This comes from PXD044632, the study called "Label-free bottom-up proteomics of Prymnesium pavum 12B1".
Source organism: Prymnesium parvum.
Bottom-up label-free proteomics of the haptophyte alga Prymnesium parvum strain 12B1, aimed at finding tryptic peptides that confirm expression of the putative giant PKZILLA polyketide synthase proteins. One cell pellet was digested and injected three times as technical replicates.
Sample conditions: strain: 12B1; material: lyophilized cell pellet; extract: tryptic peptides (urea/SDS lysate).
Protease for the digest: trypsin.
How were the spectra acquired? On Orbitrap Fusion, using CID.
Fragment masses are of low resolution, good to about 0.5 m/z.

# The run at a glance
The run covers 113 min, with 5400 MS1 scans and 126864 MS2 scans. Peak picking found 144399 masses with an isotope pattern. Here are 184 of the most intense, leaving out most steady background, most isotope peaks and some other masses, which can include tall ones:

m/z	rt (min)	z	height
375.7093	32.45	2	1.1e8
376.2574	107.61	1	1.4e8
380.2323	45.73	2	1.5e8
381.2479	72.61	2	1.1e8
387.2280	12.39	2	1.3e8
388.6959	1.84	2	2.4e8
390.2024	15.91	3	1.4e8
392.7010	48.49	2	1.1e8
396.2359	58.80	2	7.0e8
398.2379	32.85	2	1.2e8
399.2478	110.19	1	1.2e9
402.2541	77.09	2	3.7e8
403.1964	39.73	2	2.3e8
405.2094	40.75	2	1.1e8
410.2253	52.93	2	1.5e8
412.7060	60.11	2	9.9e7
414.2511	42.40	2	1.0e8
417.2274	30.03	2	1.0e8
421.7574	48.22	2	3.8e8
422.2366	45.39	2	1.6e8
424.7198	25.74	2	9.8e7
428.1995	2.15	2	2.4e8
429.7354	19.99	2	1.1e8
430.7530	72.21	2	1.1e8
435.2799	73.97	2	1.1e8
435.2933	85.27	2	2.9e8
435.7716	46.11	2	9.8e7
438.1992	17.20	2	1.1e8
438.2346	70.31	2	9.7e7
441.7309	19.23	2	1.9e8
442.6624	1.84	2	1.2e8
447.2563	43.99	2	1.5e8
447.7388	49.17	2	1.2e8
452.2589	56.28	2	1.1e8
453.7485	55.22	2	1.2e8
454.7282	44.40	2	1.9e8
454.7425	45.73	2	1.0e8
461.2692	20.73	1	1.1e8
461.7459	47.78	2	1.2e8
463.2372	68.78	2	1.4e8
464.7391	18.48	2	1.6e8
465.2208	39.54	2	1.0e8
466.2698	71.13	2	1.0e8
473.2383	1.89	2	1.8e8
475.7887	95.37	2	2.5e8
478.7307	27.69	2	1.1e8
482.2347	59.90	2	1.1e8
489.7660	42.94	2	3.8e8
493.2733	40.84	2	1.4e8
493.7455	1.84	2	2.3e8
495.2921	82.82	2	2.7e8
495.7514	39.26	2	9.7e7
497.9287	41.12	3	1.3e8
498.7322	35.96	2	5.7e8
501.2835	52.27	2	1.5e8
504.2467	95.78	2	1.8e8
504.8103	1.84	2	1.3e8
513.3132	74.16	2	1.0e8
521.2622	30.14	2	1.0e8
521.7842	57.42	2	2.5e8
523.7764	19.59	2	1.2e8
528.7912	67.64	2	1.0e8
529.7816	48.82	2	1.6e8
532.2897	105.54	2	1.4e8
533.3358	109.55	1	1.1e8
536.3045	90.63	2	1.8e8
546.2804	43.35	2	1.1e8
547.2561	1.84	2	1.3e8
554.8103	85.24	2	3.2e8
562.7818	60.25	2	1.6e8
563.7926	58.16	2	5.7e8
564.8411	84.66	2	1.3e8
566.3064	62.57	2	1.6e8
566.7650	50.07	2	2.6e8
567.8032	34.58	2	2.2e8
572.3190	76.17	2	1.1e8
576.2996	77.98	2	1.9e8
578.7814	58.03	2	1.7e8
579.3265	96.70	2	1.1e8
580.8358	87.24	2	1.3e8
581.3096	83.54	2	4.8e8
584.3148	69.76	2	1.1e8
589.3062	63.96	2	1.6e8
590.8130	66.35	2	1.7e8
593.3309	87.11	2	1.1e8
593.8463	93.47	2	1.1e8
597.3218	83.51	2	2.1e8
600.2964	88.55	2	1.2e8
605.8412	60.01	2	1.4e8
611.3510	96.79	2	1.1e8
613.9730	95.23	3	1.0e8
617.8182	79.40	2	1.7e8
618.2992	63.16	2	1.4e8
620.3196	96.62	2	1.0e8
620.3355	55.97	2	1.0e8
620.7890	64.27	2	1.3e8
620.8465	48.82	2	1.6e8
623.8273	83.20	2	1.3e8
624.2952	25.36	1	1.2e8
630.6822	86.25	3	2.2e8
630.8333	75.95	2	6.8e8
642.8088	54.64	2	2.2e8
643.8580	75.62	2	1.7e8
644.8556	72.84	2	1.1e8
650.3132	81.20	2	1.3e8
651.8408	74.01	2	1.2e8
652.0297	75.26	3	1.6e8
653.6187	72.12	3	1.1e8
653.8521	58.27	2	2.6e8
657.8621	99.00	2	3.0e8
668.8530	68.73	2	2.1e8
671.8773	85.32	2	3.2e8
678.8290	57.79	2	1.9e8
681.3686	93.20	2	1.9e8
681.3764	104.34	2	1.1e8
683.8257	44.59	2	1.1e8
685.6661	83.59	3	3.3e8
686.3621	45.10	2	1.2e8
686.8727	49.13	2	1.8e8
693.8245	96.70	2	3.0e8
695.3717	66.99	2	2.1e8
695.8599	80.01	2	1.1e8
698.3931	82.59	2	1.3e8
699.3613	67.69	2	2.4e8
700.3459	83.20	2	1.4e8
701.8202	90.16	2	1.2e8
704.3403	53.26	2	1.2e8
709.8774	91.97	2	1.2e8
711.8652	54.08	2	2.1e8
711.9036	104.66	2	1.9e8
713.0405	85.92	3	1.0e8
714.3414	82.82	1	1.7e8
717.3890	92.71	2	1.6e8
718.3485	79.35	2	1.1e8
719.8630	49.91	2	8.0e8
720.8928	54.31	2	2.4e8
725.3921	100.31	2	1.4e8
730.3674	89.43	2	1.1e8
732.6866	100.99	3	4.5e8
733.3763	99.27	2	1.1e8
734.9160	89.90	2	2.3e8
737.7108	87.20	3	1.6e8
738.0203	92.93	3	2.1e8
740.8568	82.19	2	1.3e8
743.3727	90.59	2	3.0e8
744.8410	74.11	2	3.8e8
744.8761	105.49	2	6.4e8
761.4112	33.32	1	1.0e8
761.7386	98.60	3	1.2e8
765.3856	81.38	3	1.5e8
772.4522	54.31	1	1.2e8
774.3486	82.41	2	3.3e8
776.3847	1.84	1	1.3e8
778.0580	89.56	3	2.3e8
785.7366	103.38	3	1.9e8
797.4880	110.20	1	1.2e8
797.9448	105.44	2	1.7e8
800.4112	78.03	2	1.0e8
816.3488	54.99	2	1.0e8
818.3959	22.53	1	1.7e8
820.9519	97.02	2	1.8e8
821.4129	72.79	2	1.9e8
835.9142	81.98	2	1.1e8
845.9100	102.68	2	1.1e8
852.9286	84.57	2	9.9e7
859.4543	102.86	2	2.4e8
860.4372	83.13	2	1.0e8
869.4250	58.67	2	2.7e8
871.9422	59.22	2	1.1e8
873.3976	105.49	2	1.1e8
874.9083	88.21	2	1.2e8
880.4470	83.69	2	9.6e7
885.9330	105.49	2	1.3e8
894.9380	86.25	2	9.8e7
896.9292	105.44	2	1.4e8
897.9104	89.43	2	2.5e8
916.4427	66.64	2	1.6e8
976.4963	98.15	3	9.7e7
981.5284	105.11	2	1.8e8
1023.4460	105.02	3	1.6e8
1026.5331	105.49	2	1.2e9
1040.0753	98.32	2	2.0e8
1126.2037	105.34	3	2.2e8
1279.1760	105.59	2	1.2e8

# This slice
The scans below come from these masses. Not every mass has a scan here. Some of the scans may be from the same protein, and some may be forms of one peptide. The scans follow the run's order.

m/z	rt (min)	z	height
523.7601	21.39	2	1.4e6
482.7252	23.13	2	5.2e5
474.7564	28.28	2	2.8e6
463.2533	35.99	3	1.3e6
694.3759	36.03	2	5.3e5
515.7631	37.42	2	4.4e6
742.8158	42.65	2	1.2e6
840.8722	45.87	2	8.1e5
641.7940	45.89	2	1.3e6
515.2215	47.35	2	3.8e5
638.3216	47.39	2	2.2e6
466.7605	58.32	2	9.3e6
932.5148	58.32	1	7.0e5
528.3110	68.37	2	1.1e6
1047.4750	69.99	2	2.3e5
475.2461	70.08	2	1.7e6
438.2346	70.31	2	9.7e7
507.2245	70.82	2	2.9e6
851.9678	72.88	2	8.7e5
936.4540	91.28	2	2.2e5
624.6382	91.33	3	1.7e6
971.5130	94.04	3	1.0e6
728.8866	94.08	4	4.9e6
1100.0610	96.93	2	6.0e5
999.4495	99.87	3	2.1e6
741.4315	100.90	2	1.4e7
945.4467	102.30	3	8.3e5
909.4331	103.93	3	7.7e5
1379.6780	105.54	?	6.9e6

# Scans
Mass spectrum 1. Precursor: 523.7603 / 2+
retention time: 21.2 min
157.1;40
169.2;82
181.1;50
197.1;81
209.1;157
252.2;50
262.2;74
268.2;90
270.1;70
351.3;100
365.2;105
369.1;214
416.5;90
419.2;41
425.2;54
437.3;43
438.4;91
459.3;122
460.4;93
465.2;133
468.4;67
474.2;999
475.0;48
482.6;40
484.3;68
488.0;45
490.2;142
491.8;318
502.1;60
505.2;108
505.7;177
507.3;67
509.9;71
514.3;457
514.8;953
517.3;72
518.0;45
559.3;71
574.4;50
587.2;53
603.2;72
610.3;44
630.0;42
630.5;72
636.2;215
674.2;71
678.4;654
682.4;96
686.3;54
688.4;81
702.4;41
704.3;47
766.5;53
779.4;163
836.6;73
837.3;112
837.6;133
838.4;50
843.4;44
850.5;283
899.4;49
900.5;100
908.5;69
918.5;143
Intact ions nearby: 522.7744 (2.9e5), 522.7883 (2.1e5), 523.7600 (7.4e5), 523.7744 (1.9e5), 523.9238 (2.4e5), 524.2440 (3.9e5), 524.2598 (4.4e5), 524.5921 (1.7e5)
Candidate: VPATPTDAM(ox)K (0.99)
Protein: Rab GDP dissociation inhibitor (AB1Y20_017789, A0AB34JPE9)
Assigned peaks: 474.2 [y9^2] | 514.8 [parent-H2O^2] | 678.4 [y6] | 850.5 [y8] | 369.1 [b4] | 779.4 [y7] | 465.2 [y9-H2O^2] | 365.2 [y3] | 351.3 [b4-H2O] | 900.5 [b9] | 682.4 [b7] | 268.2 [b3] | 169.2 [a2] | 197.1 [b2]

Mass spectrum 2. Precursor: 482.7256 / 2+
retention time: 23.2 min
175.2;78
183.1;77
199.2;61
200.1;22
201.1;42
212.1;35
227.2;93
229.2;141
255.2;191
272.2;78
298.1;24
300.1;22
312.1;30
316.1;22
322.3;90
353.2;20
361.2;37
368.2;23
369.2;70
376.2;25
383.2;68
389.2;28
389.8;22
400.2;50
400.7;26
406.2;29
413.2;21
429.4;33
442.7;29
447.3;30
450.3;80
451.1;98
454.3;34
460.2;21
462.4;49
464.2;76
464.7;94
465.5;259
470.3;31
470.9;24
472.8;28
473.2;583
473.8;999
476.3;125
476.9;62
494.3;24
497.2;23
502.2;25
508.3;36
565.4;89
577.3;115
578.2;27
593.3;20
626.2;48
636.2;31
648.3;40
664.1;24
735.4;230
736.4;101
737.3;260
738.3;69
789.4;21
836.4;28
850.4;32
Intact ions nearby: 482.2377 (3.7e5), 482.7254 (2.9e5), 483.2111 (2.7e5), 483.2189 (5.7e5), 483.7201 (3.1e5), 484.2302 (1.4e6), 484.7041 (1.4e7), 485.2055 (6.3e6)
Candidate: QAEANEFR (0.99)
Protein: Uncharacterized protein (AB1Y20_020393, A0AB34JX01)
Assigned peaks: 473.8 [parent-H2O^2] | 451.1 [y3] | 322.3 [y2] | 565.4 [y4] | 175.2 [y1] | 183.1 [b2-NH3] | 400.2 [b4] | 626.2 [b6-NH3] | 312.1 [b3-NH3] | 836.4 [y7] | 497.2 [b5-NH3]

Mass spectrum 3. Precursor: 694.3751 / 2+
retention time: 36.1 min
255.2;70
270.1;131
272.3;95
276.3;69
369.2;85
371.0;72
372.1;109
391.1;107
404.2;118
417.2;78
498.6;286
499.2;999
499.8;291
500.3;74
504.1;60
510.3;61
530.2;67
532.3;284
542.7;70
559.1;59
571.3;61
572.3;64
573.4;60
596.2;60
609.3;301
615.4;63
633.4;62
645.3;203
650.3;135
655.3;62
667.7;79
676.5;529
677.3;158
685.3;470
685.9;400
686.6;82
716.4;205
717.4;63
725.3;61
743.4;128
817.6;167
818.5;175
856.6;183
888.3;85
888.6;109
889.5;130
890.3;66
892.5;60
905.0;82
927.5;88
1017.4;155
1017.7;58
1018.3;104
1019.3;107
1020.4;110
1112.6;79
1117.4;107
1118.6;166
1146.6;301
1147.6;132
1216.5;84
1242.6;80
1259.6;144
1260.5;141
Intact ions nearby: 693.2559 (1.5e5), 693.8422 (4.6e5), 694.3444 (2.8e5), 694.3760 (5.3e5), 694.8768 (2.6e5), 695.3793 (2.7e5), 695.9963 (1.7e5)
Candidate: KLEEATALQQTR (0.99)
Protein: PDZ domain-containing protein (AB1Y20_016036, A0AB34K2R7)
Assigned peaks: 685.3 [parent-H2O^2] | 1146.6 [y10] | 532.3 [y4] | 716.4 [y6] | 645.3 [y5] | 856.6 [b8] | 817.6 [y7] | 1017.4 [y9] | 1259.6 [y11] | 1260.5 [y11 iso1] | 1147.6 [y10 iso1] | 743.4 [b7] | 404.2 [y3] | 888.6 [y8] | 1242.6 [y11-NH3] | 1112.6 [b10] | 371.0 [b3] | 276.3 [y2] | 717.4 [y6 iso1] | 655.3 [b6-NH3] | 725.3 [b7-H2O] | 571.3 [b5]

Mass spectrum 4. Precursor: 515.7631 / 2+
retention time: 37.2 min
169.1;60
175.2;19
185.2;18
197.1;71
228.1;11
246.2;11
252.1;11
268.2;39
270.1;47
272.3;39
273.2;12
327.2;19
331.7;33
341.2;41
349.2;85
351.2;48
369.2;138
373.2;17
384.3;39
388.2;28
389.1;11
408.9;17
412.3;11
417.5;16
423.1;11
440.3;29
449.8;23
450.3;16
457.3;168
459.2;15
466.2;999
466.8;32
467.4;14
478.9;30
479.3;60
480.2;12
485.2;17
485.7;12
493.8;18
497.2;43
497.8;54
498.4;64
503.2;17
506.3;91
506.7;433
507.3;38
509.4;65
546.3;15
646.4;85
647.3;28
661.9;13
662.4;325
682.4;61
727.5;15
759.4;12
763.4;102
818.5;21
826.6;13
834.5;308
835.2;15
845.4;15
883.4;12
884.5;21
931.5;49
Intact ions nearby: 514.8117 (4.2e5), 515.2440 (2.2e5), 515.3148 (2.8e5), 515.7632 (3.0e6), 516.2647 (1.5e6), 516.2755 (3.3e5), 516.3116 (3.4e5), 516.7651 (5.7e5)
Compared with scan 1, this peptide measures about 15.99 Da lighter. Recurring here: that scan's b2, b3, b4 and b7. Shifted by that mass: that scan's b9 to 884.5, y3 to 349.2, y6 to 662.4, y7 to 763.4, y8 to 834.5.
Candidate: VPATPTDAMK (0.99)
Protein: Rab GDP dissociation inhibitor (AB1Y20_017789, A0AB34JPE9)
Assigned peaks: 466.2 [b5] | 506.7 [parent-H2O^2] | 662.4 [y6] | 834.5 [y8] | 457.3 [y9-H2O^2] | 369.2 [b4] | 763.4 [y7] | 349.2 [y3] | 197.1 [b2] | 682.4 [b7] | 169.1 [a2] | 931.5 [y9] | 351.2 [b4-H2O] | 341.2 [a4] | 268.2 [b3] | 331.7 [y6^2] | 884.5 [b9]

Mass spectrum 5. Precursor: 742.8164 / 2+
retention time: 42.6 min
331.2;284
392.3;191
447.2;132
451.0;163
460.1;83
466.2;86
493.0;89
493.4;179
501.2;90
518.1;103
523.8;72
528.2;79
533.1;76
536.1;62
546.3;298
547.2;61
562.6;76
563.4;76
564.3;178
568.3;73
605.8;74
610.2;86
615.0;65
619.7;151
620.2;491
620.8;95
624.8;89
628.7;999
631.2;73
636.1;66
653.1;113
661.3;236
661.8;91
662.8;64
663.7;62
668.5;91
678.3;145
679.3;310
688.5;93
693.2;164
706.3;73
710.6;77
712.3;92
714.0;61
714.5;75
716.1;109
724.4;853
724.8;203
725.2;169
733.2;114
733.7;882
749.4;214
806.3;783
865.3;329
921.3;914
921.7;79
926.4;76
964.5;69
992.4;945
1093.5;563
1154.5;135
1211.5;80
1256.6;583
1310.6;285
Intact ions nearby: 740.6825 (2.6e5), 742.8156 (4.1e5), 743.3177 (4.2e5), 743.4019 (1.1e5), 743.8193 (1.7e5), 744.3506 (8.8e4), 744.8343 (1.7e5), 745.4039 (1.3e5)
Candidate: VEYTADGEC(cam)EGVR (0.99)
Protein: Rab GDP dissociation inhibitor (AB1Y20_017789, A0AB34JPE9)
Assigned peaks: 628.7 [y11^2] | 992.4 [y9] | 921.3 [y8] | 733.7 [parent-H2O^2] | 806.3 [y7] | 1256.6 [y11] | 1093.5 [y10] | 620.2 [y5] | 865.3 [b8] | 679.3 [b6] | 546.3 [b5-H2O] | 1310.6 [b12] | 331.2 [y3] | 661.3 [b6-H2O] | 749.4 [y6] | 392.3 [b3] | 493.4 [b4] | 564.3 [b5] | 693.2 [y12^2] | 1154.5 [b10] | 460.1 [y4] | 1211.5 [b11] | 536.1 [a5] | 547.2 [b5-H2O iso1]

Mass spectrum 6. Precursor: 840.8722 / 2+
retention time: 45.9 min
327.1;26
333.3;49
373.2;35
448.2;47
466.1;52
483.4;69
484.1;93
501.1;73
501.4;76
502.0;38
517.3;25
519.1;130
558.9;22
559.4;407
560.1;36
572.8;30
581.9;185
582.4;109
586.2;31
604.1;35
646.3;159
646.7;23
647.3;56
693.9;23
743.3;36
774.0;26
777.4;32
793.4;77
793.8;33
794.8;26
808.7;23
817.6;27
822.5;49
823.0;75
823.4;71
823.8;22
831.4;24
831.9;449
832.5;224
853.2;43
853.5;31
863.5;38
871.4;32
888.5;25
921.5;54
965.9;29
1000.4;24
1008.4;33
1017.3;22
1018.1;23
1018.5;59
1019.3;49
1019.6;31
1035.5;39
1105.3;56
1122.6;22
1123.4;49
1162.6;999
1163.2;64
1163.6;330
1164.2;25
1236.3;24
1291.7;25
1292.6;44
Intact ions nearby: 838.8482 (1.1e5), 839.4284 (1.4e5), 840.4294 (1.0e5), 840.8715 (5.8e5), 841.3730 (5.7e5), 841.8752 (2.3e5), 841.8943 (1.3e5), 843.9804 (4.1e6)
Candidate: QSSSEPGSQFSPEASR (0.99)
Protein: PDZ domain-containing protein (AB1Y20_016036, A0AB34K2R7)
Assigned peaks: 1162.6 [y11] | 831.9 [parent-H2O^2] | 559.4 [y5] | 581.9 [y11^2] | 646.3 [y6] | 519.1 [b5] | 793.4 [y7] | 1018.5 [b10-NH3] | 921.5 [y8] | 333.3 [y3] | 1035.5 [b10] | 743.3 [b8-NH3] | 373.2 [b4-NH3] | 1008.4 [y9] | 871.4 [b9-NH3] | 1291.7 [y12] | 1122.6 [b11] | 1017.3 [b10-H2O]

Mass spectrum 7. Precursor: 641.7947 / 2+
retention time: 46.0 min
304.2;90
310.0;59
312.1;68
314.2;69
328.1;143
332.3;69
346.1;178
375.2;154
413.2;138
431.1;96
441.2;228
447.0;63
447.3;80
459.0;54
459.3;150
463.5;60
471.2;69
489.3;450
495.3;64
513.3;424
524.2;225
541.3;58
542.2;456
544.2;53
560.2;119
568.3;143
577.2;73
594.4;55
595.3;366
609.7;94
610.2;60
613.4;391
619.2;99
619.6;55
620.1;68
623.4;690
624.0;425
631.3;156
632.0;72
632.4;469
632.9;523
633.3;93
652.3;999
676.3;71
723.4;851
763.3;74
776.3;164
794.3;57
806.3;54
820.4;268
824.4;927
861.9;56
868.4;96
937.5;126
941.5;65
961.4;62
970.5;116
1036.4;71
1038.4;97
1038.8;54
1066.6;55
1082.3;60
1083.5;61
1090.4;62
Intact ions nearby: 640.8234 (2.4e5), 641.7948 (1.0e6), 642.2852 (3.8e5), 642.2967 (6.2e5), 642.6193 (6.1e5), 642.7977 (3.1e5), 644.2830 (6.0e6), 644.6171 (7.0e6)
Candidate: ESELTAYNAER (0.99)
Protein: PDZ domain-containing protein (AB1Y20_016036, A0AB34K2R7)
Assigned peaks: 652.3 [y5] | 824.4 [y7] | 723.4 [y6] | 632.9 [parent-H2O^2] | 542.2 [b5-H2O] | 489.3 [y4] | 613.4 [b6-H2O] | 441.2 [b4-H2O] | 346.1 [b3] | 776.3 [b7-H2O] | 631.3 [b6] | 375.2 [y3] | 459.3 [b4] | 328.1 [b3-H2O] | 568.3 [y10-H2O^2] | 937.5 [y8] | 560.2 [b5] | 304.2 [y2] | 577.2 [y10^2] | 471.2 [y4-H2O] | 961.4 [b9-H2O] | 1090.4 [b10-H2O] | 794.3 [b7] | 1066.6 [y9] | 806.3 [y7-H2O]

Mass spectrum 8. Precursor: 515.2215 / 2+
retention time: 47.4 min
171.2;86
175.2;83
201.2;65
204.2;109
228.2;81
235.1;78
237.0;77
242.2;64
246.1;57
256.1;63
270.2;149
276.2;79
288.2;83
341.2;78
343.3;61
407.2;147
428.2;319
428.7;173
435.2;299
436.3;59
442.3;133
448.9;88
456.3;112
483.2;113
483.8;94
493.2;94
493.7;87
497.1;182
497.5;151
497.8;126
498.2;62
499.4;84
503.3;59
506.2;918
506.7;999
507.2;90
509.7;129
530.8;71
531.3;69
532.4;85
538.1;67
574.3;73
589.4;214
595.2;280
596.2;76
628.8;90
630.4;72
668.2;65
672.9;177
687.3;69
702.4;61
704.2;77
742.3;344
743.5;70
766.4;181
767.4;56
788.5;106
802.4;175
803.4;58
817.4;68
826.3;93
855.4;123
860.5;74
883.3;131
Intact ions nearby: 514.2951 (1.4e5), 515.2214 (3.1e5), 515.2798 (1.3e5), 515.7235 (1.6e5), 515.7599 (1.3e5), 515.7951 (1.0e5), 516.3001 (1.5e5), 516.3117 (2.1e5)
Candidate: SSLM(ox)GMMEK (0.99)
Protein: Rab GDP dissociation inhibitor (AB1Y20_017789, A0AB34JPE9)
Assigned peaks: 506.2 [parent-H2O^2] | 742.3 [y6] | 428.2 [y7^2] | 435.2 [b4] | 595.2 [y5] | 407.2 [y3] | 883.3 [b8] | 855.4 [y7] | 175.2 [b2] | 288.2 [b3] | 276.2 [y2] | 596.2 [y5 iso1] | 743.5 [y6 iso1] | 436.3 [b4 iso1]

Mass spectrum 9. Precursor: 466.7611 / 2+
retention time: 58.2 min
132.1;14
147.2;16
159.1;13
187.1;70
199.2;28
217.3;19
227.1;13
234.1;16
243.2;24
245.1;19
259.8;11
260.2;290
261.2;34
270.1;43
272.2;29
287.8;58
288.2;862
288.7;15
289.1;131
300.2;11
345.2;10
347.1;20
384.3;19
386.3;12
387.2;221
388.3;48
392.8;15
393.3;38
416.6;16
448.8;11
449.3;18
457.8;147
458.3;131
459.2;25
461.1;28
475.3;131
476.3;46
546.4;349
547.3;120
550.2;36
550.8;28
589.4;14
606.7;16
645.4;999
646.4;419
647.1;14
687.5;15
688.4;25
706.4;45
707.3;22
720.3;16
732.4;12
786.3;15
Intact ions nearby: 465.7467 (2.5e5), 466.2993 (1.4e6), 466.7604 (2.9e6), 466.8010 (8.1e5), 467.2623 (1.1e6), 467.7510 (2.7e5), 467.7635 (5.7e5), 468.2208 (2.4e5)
Candidate: TWVAGALSK (0.99)
Protein: Rab GDP dissociation inhibitor (AB1Y20_017789, A0AB34JPE9)
Assigned peaks: 645.4 [y7] | 288.2 [b2] | 646.4 [y7 iso1] | 546.4 [y6] | 260.2 [a2] | 387.2 [b3] | 457.8 [parent-H2O^2] | 475.3 [y5] | 547.3 [y6 iso1] | 388.3 [b3 iso1] | 476.3 [y5 iso1] | 270.1 [b2-H2O]

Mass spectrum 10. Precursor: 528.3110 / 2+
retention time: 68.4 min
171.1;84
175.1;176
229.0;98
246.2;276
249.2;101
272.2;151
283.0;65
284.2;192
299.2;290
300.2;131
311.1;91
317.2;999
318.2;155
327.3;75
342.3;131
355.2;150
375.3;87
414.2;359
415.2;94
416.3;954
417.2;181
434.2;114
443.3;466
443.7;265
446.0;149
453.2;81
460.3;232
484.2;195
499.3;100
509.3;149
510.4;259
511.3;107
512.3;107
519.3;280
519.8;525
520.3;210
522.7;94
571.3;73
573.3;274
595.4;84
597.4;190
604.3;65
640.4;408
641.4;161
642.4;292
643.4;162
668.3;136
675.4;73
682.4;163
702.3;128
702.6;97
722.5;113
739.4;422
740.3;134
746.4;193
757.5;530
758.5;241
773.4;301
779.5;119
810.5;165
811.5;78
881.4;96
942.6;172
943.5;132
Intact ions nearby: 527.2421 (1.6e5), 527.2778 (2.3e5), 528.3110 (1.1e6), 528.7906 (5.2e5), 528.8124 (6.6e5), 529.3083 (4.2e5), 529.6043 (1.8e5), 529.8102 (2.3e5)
Candidate: IGQDLLVAAR (0.99)
Protein: Peptidase M48 domain-containing protein (AB1Y20_011046, A0AB34IP96)
Assigned peaks: 317.2 [y3] | 416.3 [y4] | 757.5 [y7] | 443.3 [y8^2] | 739.4 [b7] | 640.4 [b6] | 414.2 [b4] | 642.4 [y6] | 299.2 [b3] | 519.3 [parent-H2O^2] | 246.2 [y2] | 758.5 [y7 iso1] | 417.2 [y4 iso1] | 175.1 [y1] | 942.6 [y9] | 810.5 [b8] | 643.4 [y6 iso1] | 641.4 [b6 iso1] | 509.3 [b5-H2O] | 740.3 [b7 iso1] | 943.5 [y9 iso1] | 722.5 [b7-NH3] | 512.3 [y5-NH3] | 499.3 [a5] | 881.4 [b9] | 415.2 [b4 iso1] | 171.1 [b2] | 811.5 [b8 iso1]

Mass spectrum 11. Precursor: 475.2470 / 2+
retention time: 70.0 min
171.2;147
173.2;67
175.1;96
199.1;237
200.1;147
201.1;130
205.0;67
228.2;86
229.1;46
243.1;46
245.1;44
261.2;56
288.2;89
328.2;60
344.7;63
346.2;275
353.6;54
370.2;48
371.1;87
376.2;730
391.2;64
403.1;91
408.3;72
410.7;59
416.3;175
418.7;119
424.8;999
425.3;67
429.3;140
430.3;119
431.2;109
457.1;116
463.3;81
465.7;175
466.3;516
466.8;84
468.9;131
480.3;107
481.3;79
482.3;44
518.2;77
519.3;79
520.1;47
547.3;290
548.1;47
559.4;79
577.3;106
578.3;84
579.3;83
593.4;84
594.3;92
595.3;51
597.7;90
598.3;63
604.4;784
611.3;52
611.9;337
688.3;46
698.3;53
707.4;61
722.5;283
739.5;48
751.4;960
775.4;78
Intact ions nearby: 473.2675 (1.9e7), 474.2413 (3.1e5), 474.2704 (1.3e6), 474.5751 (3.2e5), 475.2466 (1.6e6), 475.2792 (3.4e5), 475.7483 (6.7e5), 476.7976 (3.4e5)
Candidate: TPFGMQLR (0.99)
Protein: PDZ domain-containing protein (AB1Y20_016036, A0AB34K2R7)
Assigned peaks: 424.8 [y7^2] | 751.4 [y6] | 604.4 [y5] | 376.2 [y6^2] | 466.3 [parent-H2O^2] | 547.3 [y4] | 346.2 [b3] | 199.1 [b2] | 416.3 [y3] | 171.2 [a2] | 175.1 [y1] | 403.1 [b4] | 288.2 [y2] | 775.4 [b7] | 328.2 [b3-H2O]

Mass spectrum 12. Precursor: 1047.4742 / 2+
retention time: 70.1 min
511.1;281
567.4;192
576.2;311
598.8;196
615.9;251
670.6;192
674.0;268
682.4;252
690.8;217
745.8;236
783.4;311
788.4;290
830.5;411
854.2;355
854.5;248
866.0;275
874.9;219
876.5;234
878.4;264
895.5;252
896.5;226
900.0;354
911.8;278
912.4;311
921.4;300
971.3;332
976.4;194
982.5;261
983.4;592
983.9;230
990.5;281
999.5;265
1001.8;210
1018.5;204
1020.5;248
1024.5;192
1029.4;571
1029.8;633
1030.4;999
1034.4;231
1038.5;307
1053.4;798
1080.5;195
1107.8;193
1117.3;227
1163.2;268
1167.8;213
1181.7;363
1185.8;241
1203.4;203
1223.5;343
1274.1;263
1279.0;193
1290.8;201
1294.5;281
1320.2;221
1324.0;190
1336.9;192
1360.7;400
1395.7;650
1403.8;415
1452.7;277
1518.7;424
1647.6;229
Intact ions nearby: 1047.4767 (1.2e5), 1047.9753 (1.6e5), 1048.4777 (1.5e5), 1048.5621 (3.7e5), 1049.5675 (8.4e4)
Candidate: AAEAGNQGTLQAQYDENWK (0.99)
Protein: PDZ domain-containing protein (AB1Y20_016036, A0AB34K2R7)
Assigned peaks: 1053.4 [y8] | 1395.7 [y11] | 1518.7 [b15] | 1403.8 [b14] | 1181.7 [y9] | 854.2 [y6] | 576.2 [y4] | 783.4 [b9-NH3] | 1038.5 [parent-H2O^2] | 1294.5 [y10] | 1452.7 [y12] | 982.5 [y7] | 895.5 [b10-H2O] | 682.4 [b8-NH3] | 876.5 [y15^2] | 1647.6 [b16] | 976.4 [y17^2] | 1024.5 [b11-NH3]

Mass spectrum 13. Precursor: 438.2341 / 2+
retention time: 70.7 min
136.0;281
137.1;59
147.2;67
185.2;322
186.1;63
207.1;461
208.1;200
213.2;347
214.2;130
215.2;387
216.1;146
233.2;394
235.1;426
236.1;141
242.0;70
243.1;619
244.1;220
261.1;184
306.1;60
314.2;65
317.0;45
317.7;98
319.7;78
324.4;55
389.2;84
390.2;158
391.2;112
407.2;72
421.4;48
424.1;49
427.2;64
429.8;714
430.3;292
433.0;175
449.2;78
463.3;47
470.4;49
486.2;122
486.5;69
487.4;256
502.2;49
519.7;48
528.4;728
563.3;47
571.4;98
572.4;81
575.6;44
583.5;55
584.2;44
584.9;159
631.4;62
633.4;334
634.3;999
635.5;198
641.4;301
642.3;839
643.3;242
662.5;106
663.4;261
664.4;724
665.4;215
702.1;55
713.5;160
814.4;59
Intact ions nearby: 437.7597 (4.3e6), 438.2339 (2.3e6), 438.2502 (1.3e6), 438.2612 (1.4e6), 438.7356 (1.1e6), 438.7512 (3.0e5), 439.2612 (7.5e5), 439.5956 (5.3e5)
Candidate: unidentified

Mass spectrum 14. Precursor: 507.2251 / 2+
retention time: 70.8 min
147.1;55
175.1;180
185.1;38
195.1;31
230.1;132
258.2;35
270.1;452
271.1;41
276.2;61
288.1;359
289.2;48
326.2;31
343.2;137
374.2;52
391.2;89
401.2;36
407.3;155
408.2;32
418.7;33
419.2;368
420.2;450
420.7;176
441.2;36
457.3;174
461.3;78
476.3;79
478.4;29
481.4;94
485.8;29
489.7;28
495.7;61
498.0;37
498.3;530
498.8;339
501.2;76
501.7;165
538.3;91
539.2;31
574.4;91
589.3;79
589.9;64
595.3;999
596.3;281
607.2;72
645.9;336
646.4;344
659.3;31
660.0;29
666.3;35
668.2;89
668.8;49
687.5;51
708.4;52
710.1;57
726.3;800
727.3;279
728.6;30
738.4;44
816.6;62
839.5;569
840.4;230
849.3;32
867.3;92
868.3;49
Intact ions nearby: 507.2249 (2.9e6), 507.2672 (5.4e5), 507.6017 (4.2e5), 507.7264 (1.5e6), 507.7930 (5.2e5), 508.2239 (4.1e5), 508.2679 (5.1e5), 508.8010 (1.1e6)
Against scan 8, this peptide measures about 15.99 Da lighter. Recurring here: scan 8's b2, b3, y2, y3 and y5. Shifted by that mass, divided by the ion's charge: scan 8's b4 to 419.2, b8 to 867.3, y6 to 726.3, y7 to 839.5, y7^2 to 420.2.
Candidate: SSLMGMMEK (0.99)
Protein: Rab GDP dissociation inhibitor (AB1Y20_017789, A0AB34JPE9)
Assigned peaks: 595.3 [y5] | 726.3 [y6] | 839.5 [y7] | 498.3 [parent-H2O^2] | 420.2 [y7^2] | 419.2 [b4] | 288.1 [b3] | 596.3 [y5 iso1] | 727.3 [y6 iso1] | 840.4 [y7 iso1] | 175.1 [b2] | 407.3 [y3] | 867.3 [b8] | 538.3 [y4] | 589.3 [b6-H2O] | 476.3 [b5] | 607.2 [b6] | 276.2 [y2] | 708.4 [y6-H2O] | 868.3 [b8 iso1] | 738.4 [b7] | 401.2 [b4-H2O] | 258.2 [y2-H2O] | 408.2 [y3 iso1] | 849.3 [b8-H2O] | 539.2 [y4 iso1]

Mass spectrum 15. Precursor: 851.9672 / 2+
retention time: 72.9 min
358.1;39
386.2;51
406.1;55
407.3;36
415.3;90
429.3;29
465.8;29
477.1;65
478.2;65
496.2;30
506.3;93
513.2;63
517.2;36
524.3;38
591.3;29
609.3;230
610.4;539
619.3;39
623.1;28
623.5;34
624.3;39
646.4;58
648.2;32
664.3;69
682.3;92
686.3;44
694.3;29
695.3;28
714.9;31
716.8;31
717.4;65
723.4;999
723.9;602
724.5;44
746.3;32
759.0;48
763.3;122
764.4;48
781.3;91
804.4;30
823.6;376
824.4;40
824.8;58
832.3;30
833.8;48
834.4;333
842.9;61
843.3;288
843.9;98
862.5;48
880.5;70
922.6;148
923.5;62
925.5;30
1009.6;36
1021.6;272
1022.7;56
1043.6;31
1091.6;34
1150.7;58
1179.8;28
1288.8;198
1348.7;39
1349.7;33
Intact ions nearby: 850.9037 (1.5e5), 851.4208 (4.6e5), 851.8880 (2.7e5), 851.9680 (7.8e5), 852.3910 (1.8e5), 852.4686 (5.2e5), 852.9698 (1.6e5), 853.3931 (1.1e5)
Candidate: EGAPPTEVVPAAVVAPAK (0.90)
Protein: PDZ domain-containing protein (AB1Y20_016036, A0AB34K2R7)
Assigned peaks: 723.4 [y15^2] | 823.6 [y9] | 1021.6 [y11] | 922.6 [y10] | 763.3 [b8-H2O] | 843.9 [parent-NH3^2] | 682.3 [b7] | 781.3 [b8] | 880.5 [b9] | 664.3 [b7-H2O] | 923.5 [y10 iso1] | 1150.7 [y12] | 1022.7 [y11 iso1] | 386.2 [y4] | 862.5 [b9-H2O] | 759.0 [y16^2] | 824.4 [y9 iso1] | 1091.6 [a12]

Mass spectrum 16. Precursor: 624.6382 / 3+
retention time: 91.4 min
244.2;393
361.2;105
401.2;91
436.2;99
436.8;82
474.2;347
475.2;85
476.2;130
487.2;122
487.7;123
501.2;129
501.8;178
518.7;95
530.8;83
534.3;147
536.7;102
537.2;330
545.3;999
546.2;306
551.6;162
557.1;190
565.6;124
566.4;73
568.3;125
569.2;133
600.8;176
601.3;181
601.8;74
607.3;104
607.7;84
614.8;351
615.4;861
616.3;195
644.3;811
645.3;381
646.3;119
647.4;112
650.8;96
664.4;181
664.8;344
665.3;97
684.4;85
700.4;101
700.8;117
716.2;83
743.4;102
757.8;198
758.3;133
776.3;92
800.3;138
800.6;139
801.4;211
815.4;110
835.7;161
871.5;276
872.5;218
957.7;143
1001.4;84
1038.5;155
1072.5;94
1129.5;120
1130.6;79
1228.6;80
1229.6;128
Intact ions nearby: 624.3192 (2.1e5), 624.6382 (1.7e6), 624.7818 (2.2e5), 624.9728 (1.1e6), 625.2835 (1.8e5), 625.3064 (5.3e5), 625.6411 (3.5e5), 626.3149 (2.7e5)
Candidate: MAQFTHWVAGVVADDPK (0.99)
Protein: Rab GDP dissociation inhibitor (AB1Y20_017789, A0AB34JPE9)
Assigned peaks: 545.3 [y5] | 644.3 [y6] | 244.2 [y2] | 645.3 [y6 iso1] | 614.8 [b11^2] | 474.2 [y4] | 664.8 [b12^2] | 537.2 [b9^2] | 546.2 [y5 iso1] | 835.7 [y15^2] | 501.2 [b8^2] | 565.6 [b10^2] | 1129.5 [b10] | 815.4 [b15^2] | 743.4 [y7] | 436.2 [y9^2] | 1072.5 [b9] | 475.2 [y4 iso1] | 1001.4 [b8] | 716.2 [b6] | 1228.6 [b11] | 1130.6 [b10 iso1]

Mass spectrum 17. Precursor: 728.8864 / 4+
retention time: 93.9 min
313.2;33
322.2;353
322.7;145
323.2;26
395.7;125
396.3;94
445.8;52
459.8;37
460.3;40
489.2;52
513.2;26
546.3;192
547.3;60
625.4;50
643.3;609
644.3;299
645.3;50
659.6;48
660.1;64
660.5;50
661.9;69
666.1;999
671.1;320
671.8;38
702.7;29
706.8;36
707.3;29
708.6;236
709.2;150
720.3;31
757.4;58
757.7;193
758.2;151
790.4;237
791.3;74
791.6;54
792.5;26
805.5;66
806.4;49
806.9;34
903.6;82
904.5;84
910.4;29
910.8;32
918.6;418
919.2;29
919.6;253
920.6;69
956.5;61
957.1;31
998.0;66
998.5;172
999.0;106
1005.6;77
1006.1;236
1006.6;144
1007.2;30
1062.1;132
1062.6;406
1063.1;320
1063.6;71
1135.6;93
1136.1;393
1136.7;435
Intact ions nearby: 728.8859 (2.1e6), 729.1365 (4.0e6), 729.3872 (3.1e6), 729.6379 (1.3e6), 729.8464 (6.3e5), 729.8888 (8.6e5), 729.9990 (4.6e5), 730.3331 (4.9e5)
Candidate: AIALLDHAIPGTQEAGSHQVIFPGGTVGR (0.90)
Protein: Rab GDP dissociation inhibitor (AB1Y20_017789, A0AB34JPE9)
Assigned peaks: 666.1 [y20^3] | 643.3 [y7] | 918.6 [b9] | 1136.1 [b22^2] | 322.2 [y7^2] | 671.1 [b20^3] | 644.3 [y7 iso1] | 790.4 [y8] | 708.6 [b21^3] | 757.7 [b22^3] | 546.3 [y6] | 1062.1 [b21^2] | 395.7 [y8^2] | 903.6 [y9] | 1005.6 [b20^2] | 791.3 [y8 iso1] | 998.0 [y20^2] | 805.5 [b8] | 547.3 [y6 iso1] | 489.2 [y5]

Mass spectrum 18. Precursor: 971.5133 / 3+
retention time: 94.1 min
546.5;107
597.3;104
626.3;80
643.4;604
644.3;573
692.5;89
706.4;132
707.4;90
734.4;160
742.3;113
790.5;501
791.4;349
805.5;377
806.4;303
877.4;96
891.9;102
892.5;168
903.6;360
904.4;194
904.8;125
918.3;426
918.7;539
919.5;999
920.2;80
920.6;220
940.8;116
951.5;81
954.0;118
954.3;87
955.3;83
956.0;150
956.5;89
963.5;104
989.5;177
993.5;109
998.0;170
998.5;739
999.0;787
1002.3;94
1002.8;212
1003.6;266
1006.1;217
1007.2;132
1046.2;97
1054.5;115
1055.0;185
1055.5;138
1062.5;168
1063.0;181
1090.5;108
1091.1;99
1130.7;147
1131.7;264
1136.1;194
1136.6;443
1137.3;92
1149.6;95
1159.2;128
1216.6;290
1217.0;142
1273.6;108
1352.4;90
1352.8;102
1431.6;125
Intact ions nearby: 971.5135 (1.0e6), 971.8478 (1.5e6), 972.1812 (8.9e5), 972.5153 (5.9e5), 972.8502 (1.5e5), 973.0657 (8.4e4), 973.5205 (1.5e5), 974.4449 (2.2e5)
Same neutral mass as scan 17, at another charge and at about the same time. The peaks in common include that scan's b8, b9, y6, y7, y8, y9 and y20^2.
Candidate: AIALLDHAIPGTQEAGSHQVIFPGGTVGR (0.99)
Protein: Rab GDP dissociation inhibitor (AB1Y20_017789, A0AB34JPE9)
Assigned peaks: 998.5 [y20^2] | 643.4 [y7] | 918.7 [b9] | 790.5 [y8] | 805.5 [b8] | 903.6 [y9] | 1002.8 [y10] | 904.4 [y9 iso1] | 734.4 [b7] | 956.0 [b19^2] | 1130.7 [y11] | 706.4 [y14^2] | 546.5 [y6] | 891.9 [b18^2]

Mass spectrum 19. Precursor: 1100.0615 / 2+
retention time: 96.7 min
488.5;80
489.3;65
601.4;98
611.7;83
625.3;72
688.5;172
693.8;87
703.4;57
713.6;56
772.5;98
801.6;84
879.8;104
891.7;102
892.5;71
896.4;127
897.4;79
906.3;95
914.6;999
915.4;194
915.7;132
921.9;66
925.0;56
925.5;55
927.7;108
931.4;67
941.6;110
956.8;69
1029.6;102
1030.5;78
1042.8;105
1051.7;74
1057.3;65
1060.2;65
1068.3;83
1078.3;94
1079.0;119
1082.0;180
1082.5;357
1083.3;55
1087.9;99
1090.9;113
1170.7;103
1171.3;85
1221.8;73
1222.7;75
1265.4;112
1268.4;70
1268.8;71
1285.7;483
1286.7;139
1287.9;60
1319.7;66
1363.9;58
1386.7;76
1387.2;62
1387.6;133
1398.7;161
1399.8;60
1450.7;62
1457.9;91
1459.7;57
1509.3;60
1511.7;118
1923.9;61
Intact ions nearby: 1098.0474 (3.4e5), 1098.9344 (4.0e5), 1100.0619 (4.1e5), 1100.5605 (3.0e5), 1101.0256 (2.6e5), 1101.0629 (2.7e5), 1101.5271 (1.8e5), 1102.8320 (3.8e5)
Candidate: TNANGTELLDAGQPESLLVTR (0.99)
Protein: Peptidase M48 domain-containing protein (AB1Y20_011046, A0AB34IP96)
Assigned peaks: 914.6 [y8 or b9] | 1285.7 [y12] | 1082.5 [b11-H2O] | 688.5 [y6 or b7] | 1398.7 [y13] | 1286.7 [y12 iso1] | 896.4 [b9-H2O] | 1511.7 [b15] | 1090.9 [parent-H2O^2] | 1042.8 [y9] | 1170.7 [y11] | 1029.6 [b10] | 601.4 [y5] | 801.6 [b8] | 488.5 [y4] | 1030.5 [b10 iso1] | 1923.9 [b19] | 1399.8 [y13 iso1]

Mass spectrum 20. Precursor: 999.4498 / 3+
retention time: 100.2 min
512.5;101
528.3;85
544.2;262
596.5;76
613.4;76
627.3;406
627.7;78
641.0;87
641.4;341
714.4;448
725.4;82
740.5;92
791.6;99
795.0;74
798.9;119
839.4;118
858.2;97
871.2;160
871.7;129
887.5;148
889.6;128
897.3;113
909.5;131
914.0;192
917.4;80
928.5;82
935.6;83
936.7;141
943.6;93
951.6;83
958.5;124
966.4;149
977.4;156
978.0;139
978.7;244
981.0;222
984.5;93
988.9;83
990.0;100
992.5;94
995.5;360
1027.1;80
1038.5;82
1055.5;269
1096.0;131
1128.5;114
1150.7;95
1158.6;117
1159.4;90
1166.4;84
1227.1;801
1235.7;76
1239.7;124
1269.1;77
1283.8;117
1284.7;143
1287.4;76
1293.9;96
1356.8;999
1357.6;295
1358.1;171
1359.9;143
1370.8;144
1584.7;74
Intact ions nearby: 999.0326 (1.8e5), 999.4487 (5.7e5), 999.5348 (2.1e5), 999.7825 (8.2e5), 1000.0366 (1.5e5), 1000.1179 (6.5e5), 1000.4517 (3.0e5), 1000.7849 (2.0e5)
Candidate: DLEGEPVFGPDDLKVEYTADGEC(cam)EGVR (0.90)
Protein: Rab GDP dissociation inhibitor (AB1Y20_017789, A0AB34JPE9)
Assigned peaks: 1227.1 [y22^2] | 641.4 [b6] | 1055.5 [y19^2] | 544.2 [b5] | 978.7 [y17^2] | 871.2 [b16^2] | 887.5 [b8] | 1096.0 [b20^2] | 992.5 [y9] | 943.6 [b17-H2O^2] | 740.5 [b7] | 1038.5 [b19^2] | 1027.1 [y18^2] | 1269.1 [b23^2] | 613.4 [a6]

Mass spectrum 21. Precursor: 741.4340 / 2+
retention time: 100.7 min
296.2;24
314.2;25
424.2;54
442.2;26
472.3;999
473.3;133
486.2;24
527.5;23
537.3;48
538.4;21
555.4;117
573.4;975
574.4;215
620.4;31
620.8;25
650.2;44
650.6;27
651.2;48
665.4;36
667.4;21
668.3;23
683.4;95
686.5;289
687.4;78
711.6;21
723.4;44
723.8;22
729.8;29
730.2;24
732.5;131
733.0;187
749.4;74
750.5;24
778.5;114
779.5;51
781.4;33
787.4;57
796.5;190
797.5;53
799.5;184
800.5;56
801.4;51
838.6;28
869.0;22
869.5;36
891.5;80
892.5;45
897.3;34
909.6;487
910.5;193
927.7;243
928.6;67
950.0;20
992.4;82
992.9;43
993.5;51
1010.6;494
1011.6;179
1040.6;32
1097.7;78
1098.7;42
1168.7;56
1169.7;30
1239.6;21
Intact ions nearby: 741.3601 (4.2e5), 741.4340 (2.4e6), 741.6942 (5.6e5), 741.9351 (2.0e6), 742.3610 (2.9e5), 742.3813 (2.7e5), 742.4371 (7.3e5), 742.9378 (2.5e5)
Candidate: ELAAGLQLLTPVTR (0.99)
Protein: Rab GDP dissociation inhibitor (AB1Y20_017789, A0AB34JPE9)
Assigned peaks: 472.3 [y4] | 573.4 [y5] | 1010.6 [b10] | 909.6 [b9] | 686.5 [y6] | 927.7 [y8] | 574.4 [y5 iso1] | 910.5 [b9 iso1] | 796.5 [b8] | 799.5 [y7] | 1011.6 [b10 iso1] | 473.3 [y4 iso1] | 732.5 [parent-H2O^2] | 555.4 [b6] | 778.5 [b8-H2O] | 683.4 [b7] | 891.5 [b9-H2O] | 687.4 [y6 iso1] | 1097.7 [y10] | 928.6 [y8 iso1] | 800.5 [y7 iso1] | 1168.7 [y11] | 424.2 [b5-H2O] | 797.5 [b8 iso1] | 537.3 [b6-H2O] | 1098.7 [y10 iso1] | 665.4 [b7-H2O] | 1040.6 [y9] | 620.4 [y12^2] | 1169.7 [y11 iso1] | 442.2 [b5] | 314.2 [b3] | 296.2 [b3-H2O] | 538.4 [b6-H2O iso1]

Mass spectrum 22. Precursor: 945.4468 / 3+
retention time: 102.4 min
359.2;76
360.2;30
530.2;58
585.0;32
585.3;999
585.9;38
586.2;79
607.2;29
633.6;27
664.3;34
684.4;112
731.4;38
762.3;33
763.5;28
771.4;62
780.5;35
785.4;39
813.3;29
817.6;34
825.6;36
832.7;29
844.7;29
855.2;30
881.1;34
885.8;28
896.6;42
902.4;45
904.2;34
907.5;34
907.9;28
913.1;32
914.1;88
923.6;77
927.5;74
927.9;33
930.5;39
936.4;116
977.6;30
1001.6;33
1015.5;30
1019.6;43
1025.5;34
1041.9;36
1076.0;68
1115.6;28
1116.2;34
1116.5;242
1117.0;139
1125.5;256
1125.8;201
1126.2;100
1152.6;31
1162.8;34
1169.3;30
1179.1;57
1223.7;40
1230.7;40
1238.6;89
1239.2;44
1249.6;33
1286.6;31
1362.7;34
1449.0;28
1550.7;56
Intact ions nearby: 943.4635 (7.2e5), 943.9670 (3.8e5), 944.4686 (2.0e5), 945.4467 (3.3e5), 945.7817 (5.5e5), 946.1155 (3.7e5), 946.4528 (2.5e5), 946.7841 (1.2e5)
Candidate: LGEVEAAKEEYEAMLQEETVPEPSR (0.90)
Protein: PDZ domain-containing protein (AB1Y20_016036, A0AB34K2R7)
Assigned peaks: 585.3 [y5] | 1125.5 [b20^2] | 1116.5 [b20-H2O^2] | 684.4 [y6] | 1238.6 [b22^2] | 359.2 [y3] | 927.5 [b9] | 1076.0 [b19^2] | 1550.7 [b14] | 785.4 [y7] | 780.5 [b8-H2O]

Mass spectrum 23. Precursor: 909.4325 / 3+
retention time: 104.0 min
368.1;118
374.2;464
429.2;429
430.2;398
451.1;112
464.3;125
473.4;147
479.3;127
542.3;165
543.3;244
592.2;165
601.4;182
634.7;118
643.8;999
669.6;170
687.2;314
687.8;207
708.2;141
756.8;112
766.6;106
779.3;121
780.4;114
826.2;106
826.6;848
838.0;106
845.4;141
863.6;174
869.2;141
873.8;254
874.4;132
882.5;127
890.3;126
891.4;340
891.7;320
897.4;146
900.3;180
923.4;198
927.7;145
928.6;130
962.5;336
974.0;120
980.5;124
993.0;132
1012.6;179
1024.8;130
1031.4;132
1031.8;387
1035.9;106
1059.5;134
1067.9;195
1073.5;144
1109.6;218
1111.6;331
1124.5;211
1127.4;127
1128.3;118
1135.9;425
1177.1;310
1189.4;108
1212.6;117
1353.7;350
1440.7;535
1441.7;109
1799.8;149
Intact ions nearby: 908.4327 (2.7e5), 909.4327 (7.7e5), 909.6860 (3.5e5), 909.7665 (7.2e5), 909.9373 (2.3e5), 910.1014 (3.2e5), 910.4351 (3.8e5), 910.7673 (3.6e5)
Candidate: FLAFLSTTVEDESPDM(ox)TPQQVAQR (0.99)
Protein: Rab GDP dissociation inhibitor (AB1Y20_017789, A0AB34JPE9)
Assigned peaks: 643.8 [y11^2] | 826.6 [y7] | 1440.7 [b13] | 374.2 [y3] | 1353.7 [b12] | 891.4 [b16-H2O^2] | 962.5 [b9-H2O] | 687.2 [y12^2] | 1177.1 [b21^2] | 873.8 [y15^2] | 1109.6 [b10] | 1124.5 [y20^2] | 923.4 [y16^2] | 1067.9 [y19^2] | 601.4 [y5] | 900.3 [b16^2] | 1799.8 [b16] | 473.4 [y4] | 1024.8 [y18^2] | 1127.4 [b20^2] | 479.3 [b4] | 464.3 [y8^2] | 980.5 [b9] | 974.0 [y17^2] | 1212.6 [b22^2] | 1441.7 [b13 iso1]

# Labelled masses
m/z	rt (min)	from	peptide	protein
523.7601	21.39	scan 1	VPATPTDAM(ox)K	Rab GDP dissociation inhibitor (A0AB34JPE9)
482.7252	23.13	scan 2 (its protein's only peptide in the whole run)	QAEANEFR	Uncharacterized protein (A0AB34JX01) (rests on one peptide)
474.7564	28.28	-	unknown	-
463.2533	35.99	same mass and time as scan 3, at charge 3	KLEEATALQQTR	PDZ domain-containing protein (A0AB34K2R7)
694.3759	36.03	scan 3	KLEEATALQQTR	PDZ domain-containing protein (A0AB34K2R7)
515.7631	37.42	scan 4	VPATPTDAMK	Rab GDP dissociation inhibitor (A0AB34JPE9)
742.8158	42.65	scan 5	VEYTADGEC(cam)EGVR	Rab GDP dissociation inhibitor (A0AB34JPE9)
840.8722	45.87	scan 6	QSSSEPGSQFSPEASR	PDZ domain-containing protein (A0AB34K2R7)
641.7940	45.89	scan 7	ESELTAYNAER	PDZ domain-containing protein (A0AB34K2R7)
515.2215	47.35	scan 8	SSLM(ox)GMMEK	Rab GDP dissociation inhibitor (A0AB34JPE9)
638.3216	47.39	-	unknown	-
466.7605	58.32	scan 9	TWVAGALSK	Rab GDP dissociation inhibitor (A0AB34JPE9)
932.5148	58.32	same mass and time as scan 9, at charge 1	TWVAGALSK	Rab GDP dissociation inhibitor (A0AB34JPE9)
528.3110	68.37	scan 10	IGQDLLVAAR	Peptidase M48 domain-containing protein (A0AB34IP96)
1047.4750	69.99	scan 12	AAEAGNQGTLQAQYDENWK	PDZ domain-containing protein (A0AB34K2R7)
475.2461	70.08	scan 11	TPFGMQLR	PDZ domain-containing protein (A0AB34K2R7)
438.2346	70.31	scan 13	unknown	-
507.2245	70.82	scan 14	SSLMGMMEK	Rab GDP dissociation inhibitor (A0AB34JPE9)
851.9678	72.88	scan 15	EGAPPTEVVPAAVVAPAK	PDZ domain-containing protein (A0AB34K2R7)
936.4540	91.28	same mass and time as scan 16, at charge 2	MAQFTHWVAGVVADDPK	Rab GDP dissociation inhibitor (A0AB34JPE9)
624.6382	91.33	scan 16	MAQFTHWVAGVVADDPK	Rab GDP dissociation inhibitor (A0AB34JPE9)
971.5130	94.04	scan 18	AIALLDHAIPGTQEAGSHQVIFPGGTVGR	Rab GDP dissociation inhibitor (A0AB34JPE9)
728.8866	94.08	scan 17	AIALLDHAIPGTQEAGSHQVIFPGGTVGR	Rab GDP dissociation inhibitor (A0AB34JPE9)
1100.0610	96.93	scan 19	TNANGTELLDAGQPESLLVTR	Peptidase M48 domain-containing protein (A0AB34IP96)
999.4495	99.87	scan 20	DLEGEPVFGPDDLKVEYTADGEC(cam)EGVR	Rab GDP dissociation inhibitor (A0AB34JPE9)
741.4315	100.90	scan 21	ELAAGLQLLTPVTR	Rab GDP dissociation inhibitor (A0AB34JPE9)
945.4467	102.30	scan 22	LGEVEAAKEEYEAMLQEETVPEPSR	PDZ domain-containing protein (A0AB34K2R7)
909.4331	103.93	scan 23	FLAFLSTTVEDESPDM(ox)TPQQVAQR	Rab GDP dissociation inhibitor (A0AB34JPE9)
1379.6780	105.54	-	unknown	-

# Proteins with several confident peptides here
- Scans 1, 4, 5, 8, 9, 14, 16, 17, 18, 20, 21 and 23: 9 peptides of Rab GDP dissociation inhibitor (AB1Y20_017789, A0AB34JPE9). These scans cover residues 128-146, 149-174, 272-298, 329-357 and 378-415 of its 475 residues.
- Scans 3, 6, 7, 11, 12, 15 and 22: 7 peptides of PDZ domain-containing protein (AB1Y20_016036, A0AB34K2R7). These scans cover residues 225-232, 331-348, 555-573, 614-638, 644-655, 697-712 and 729-739 of its 867 residues.
- Scans 10 and 19: 2 peptides of Peptidase M48 domain-containing protein (AB1Y20_011046, A0AB34IP96). These scans cover residues 66-96 of its 325 residues.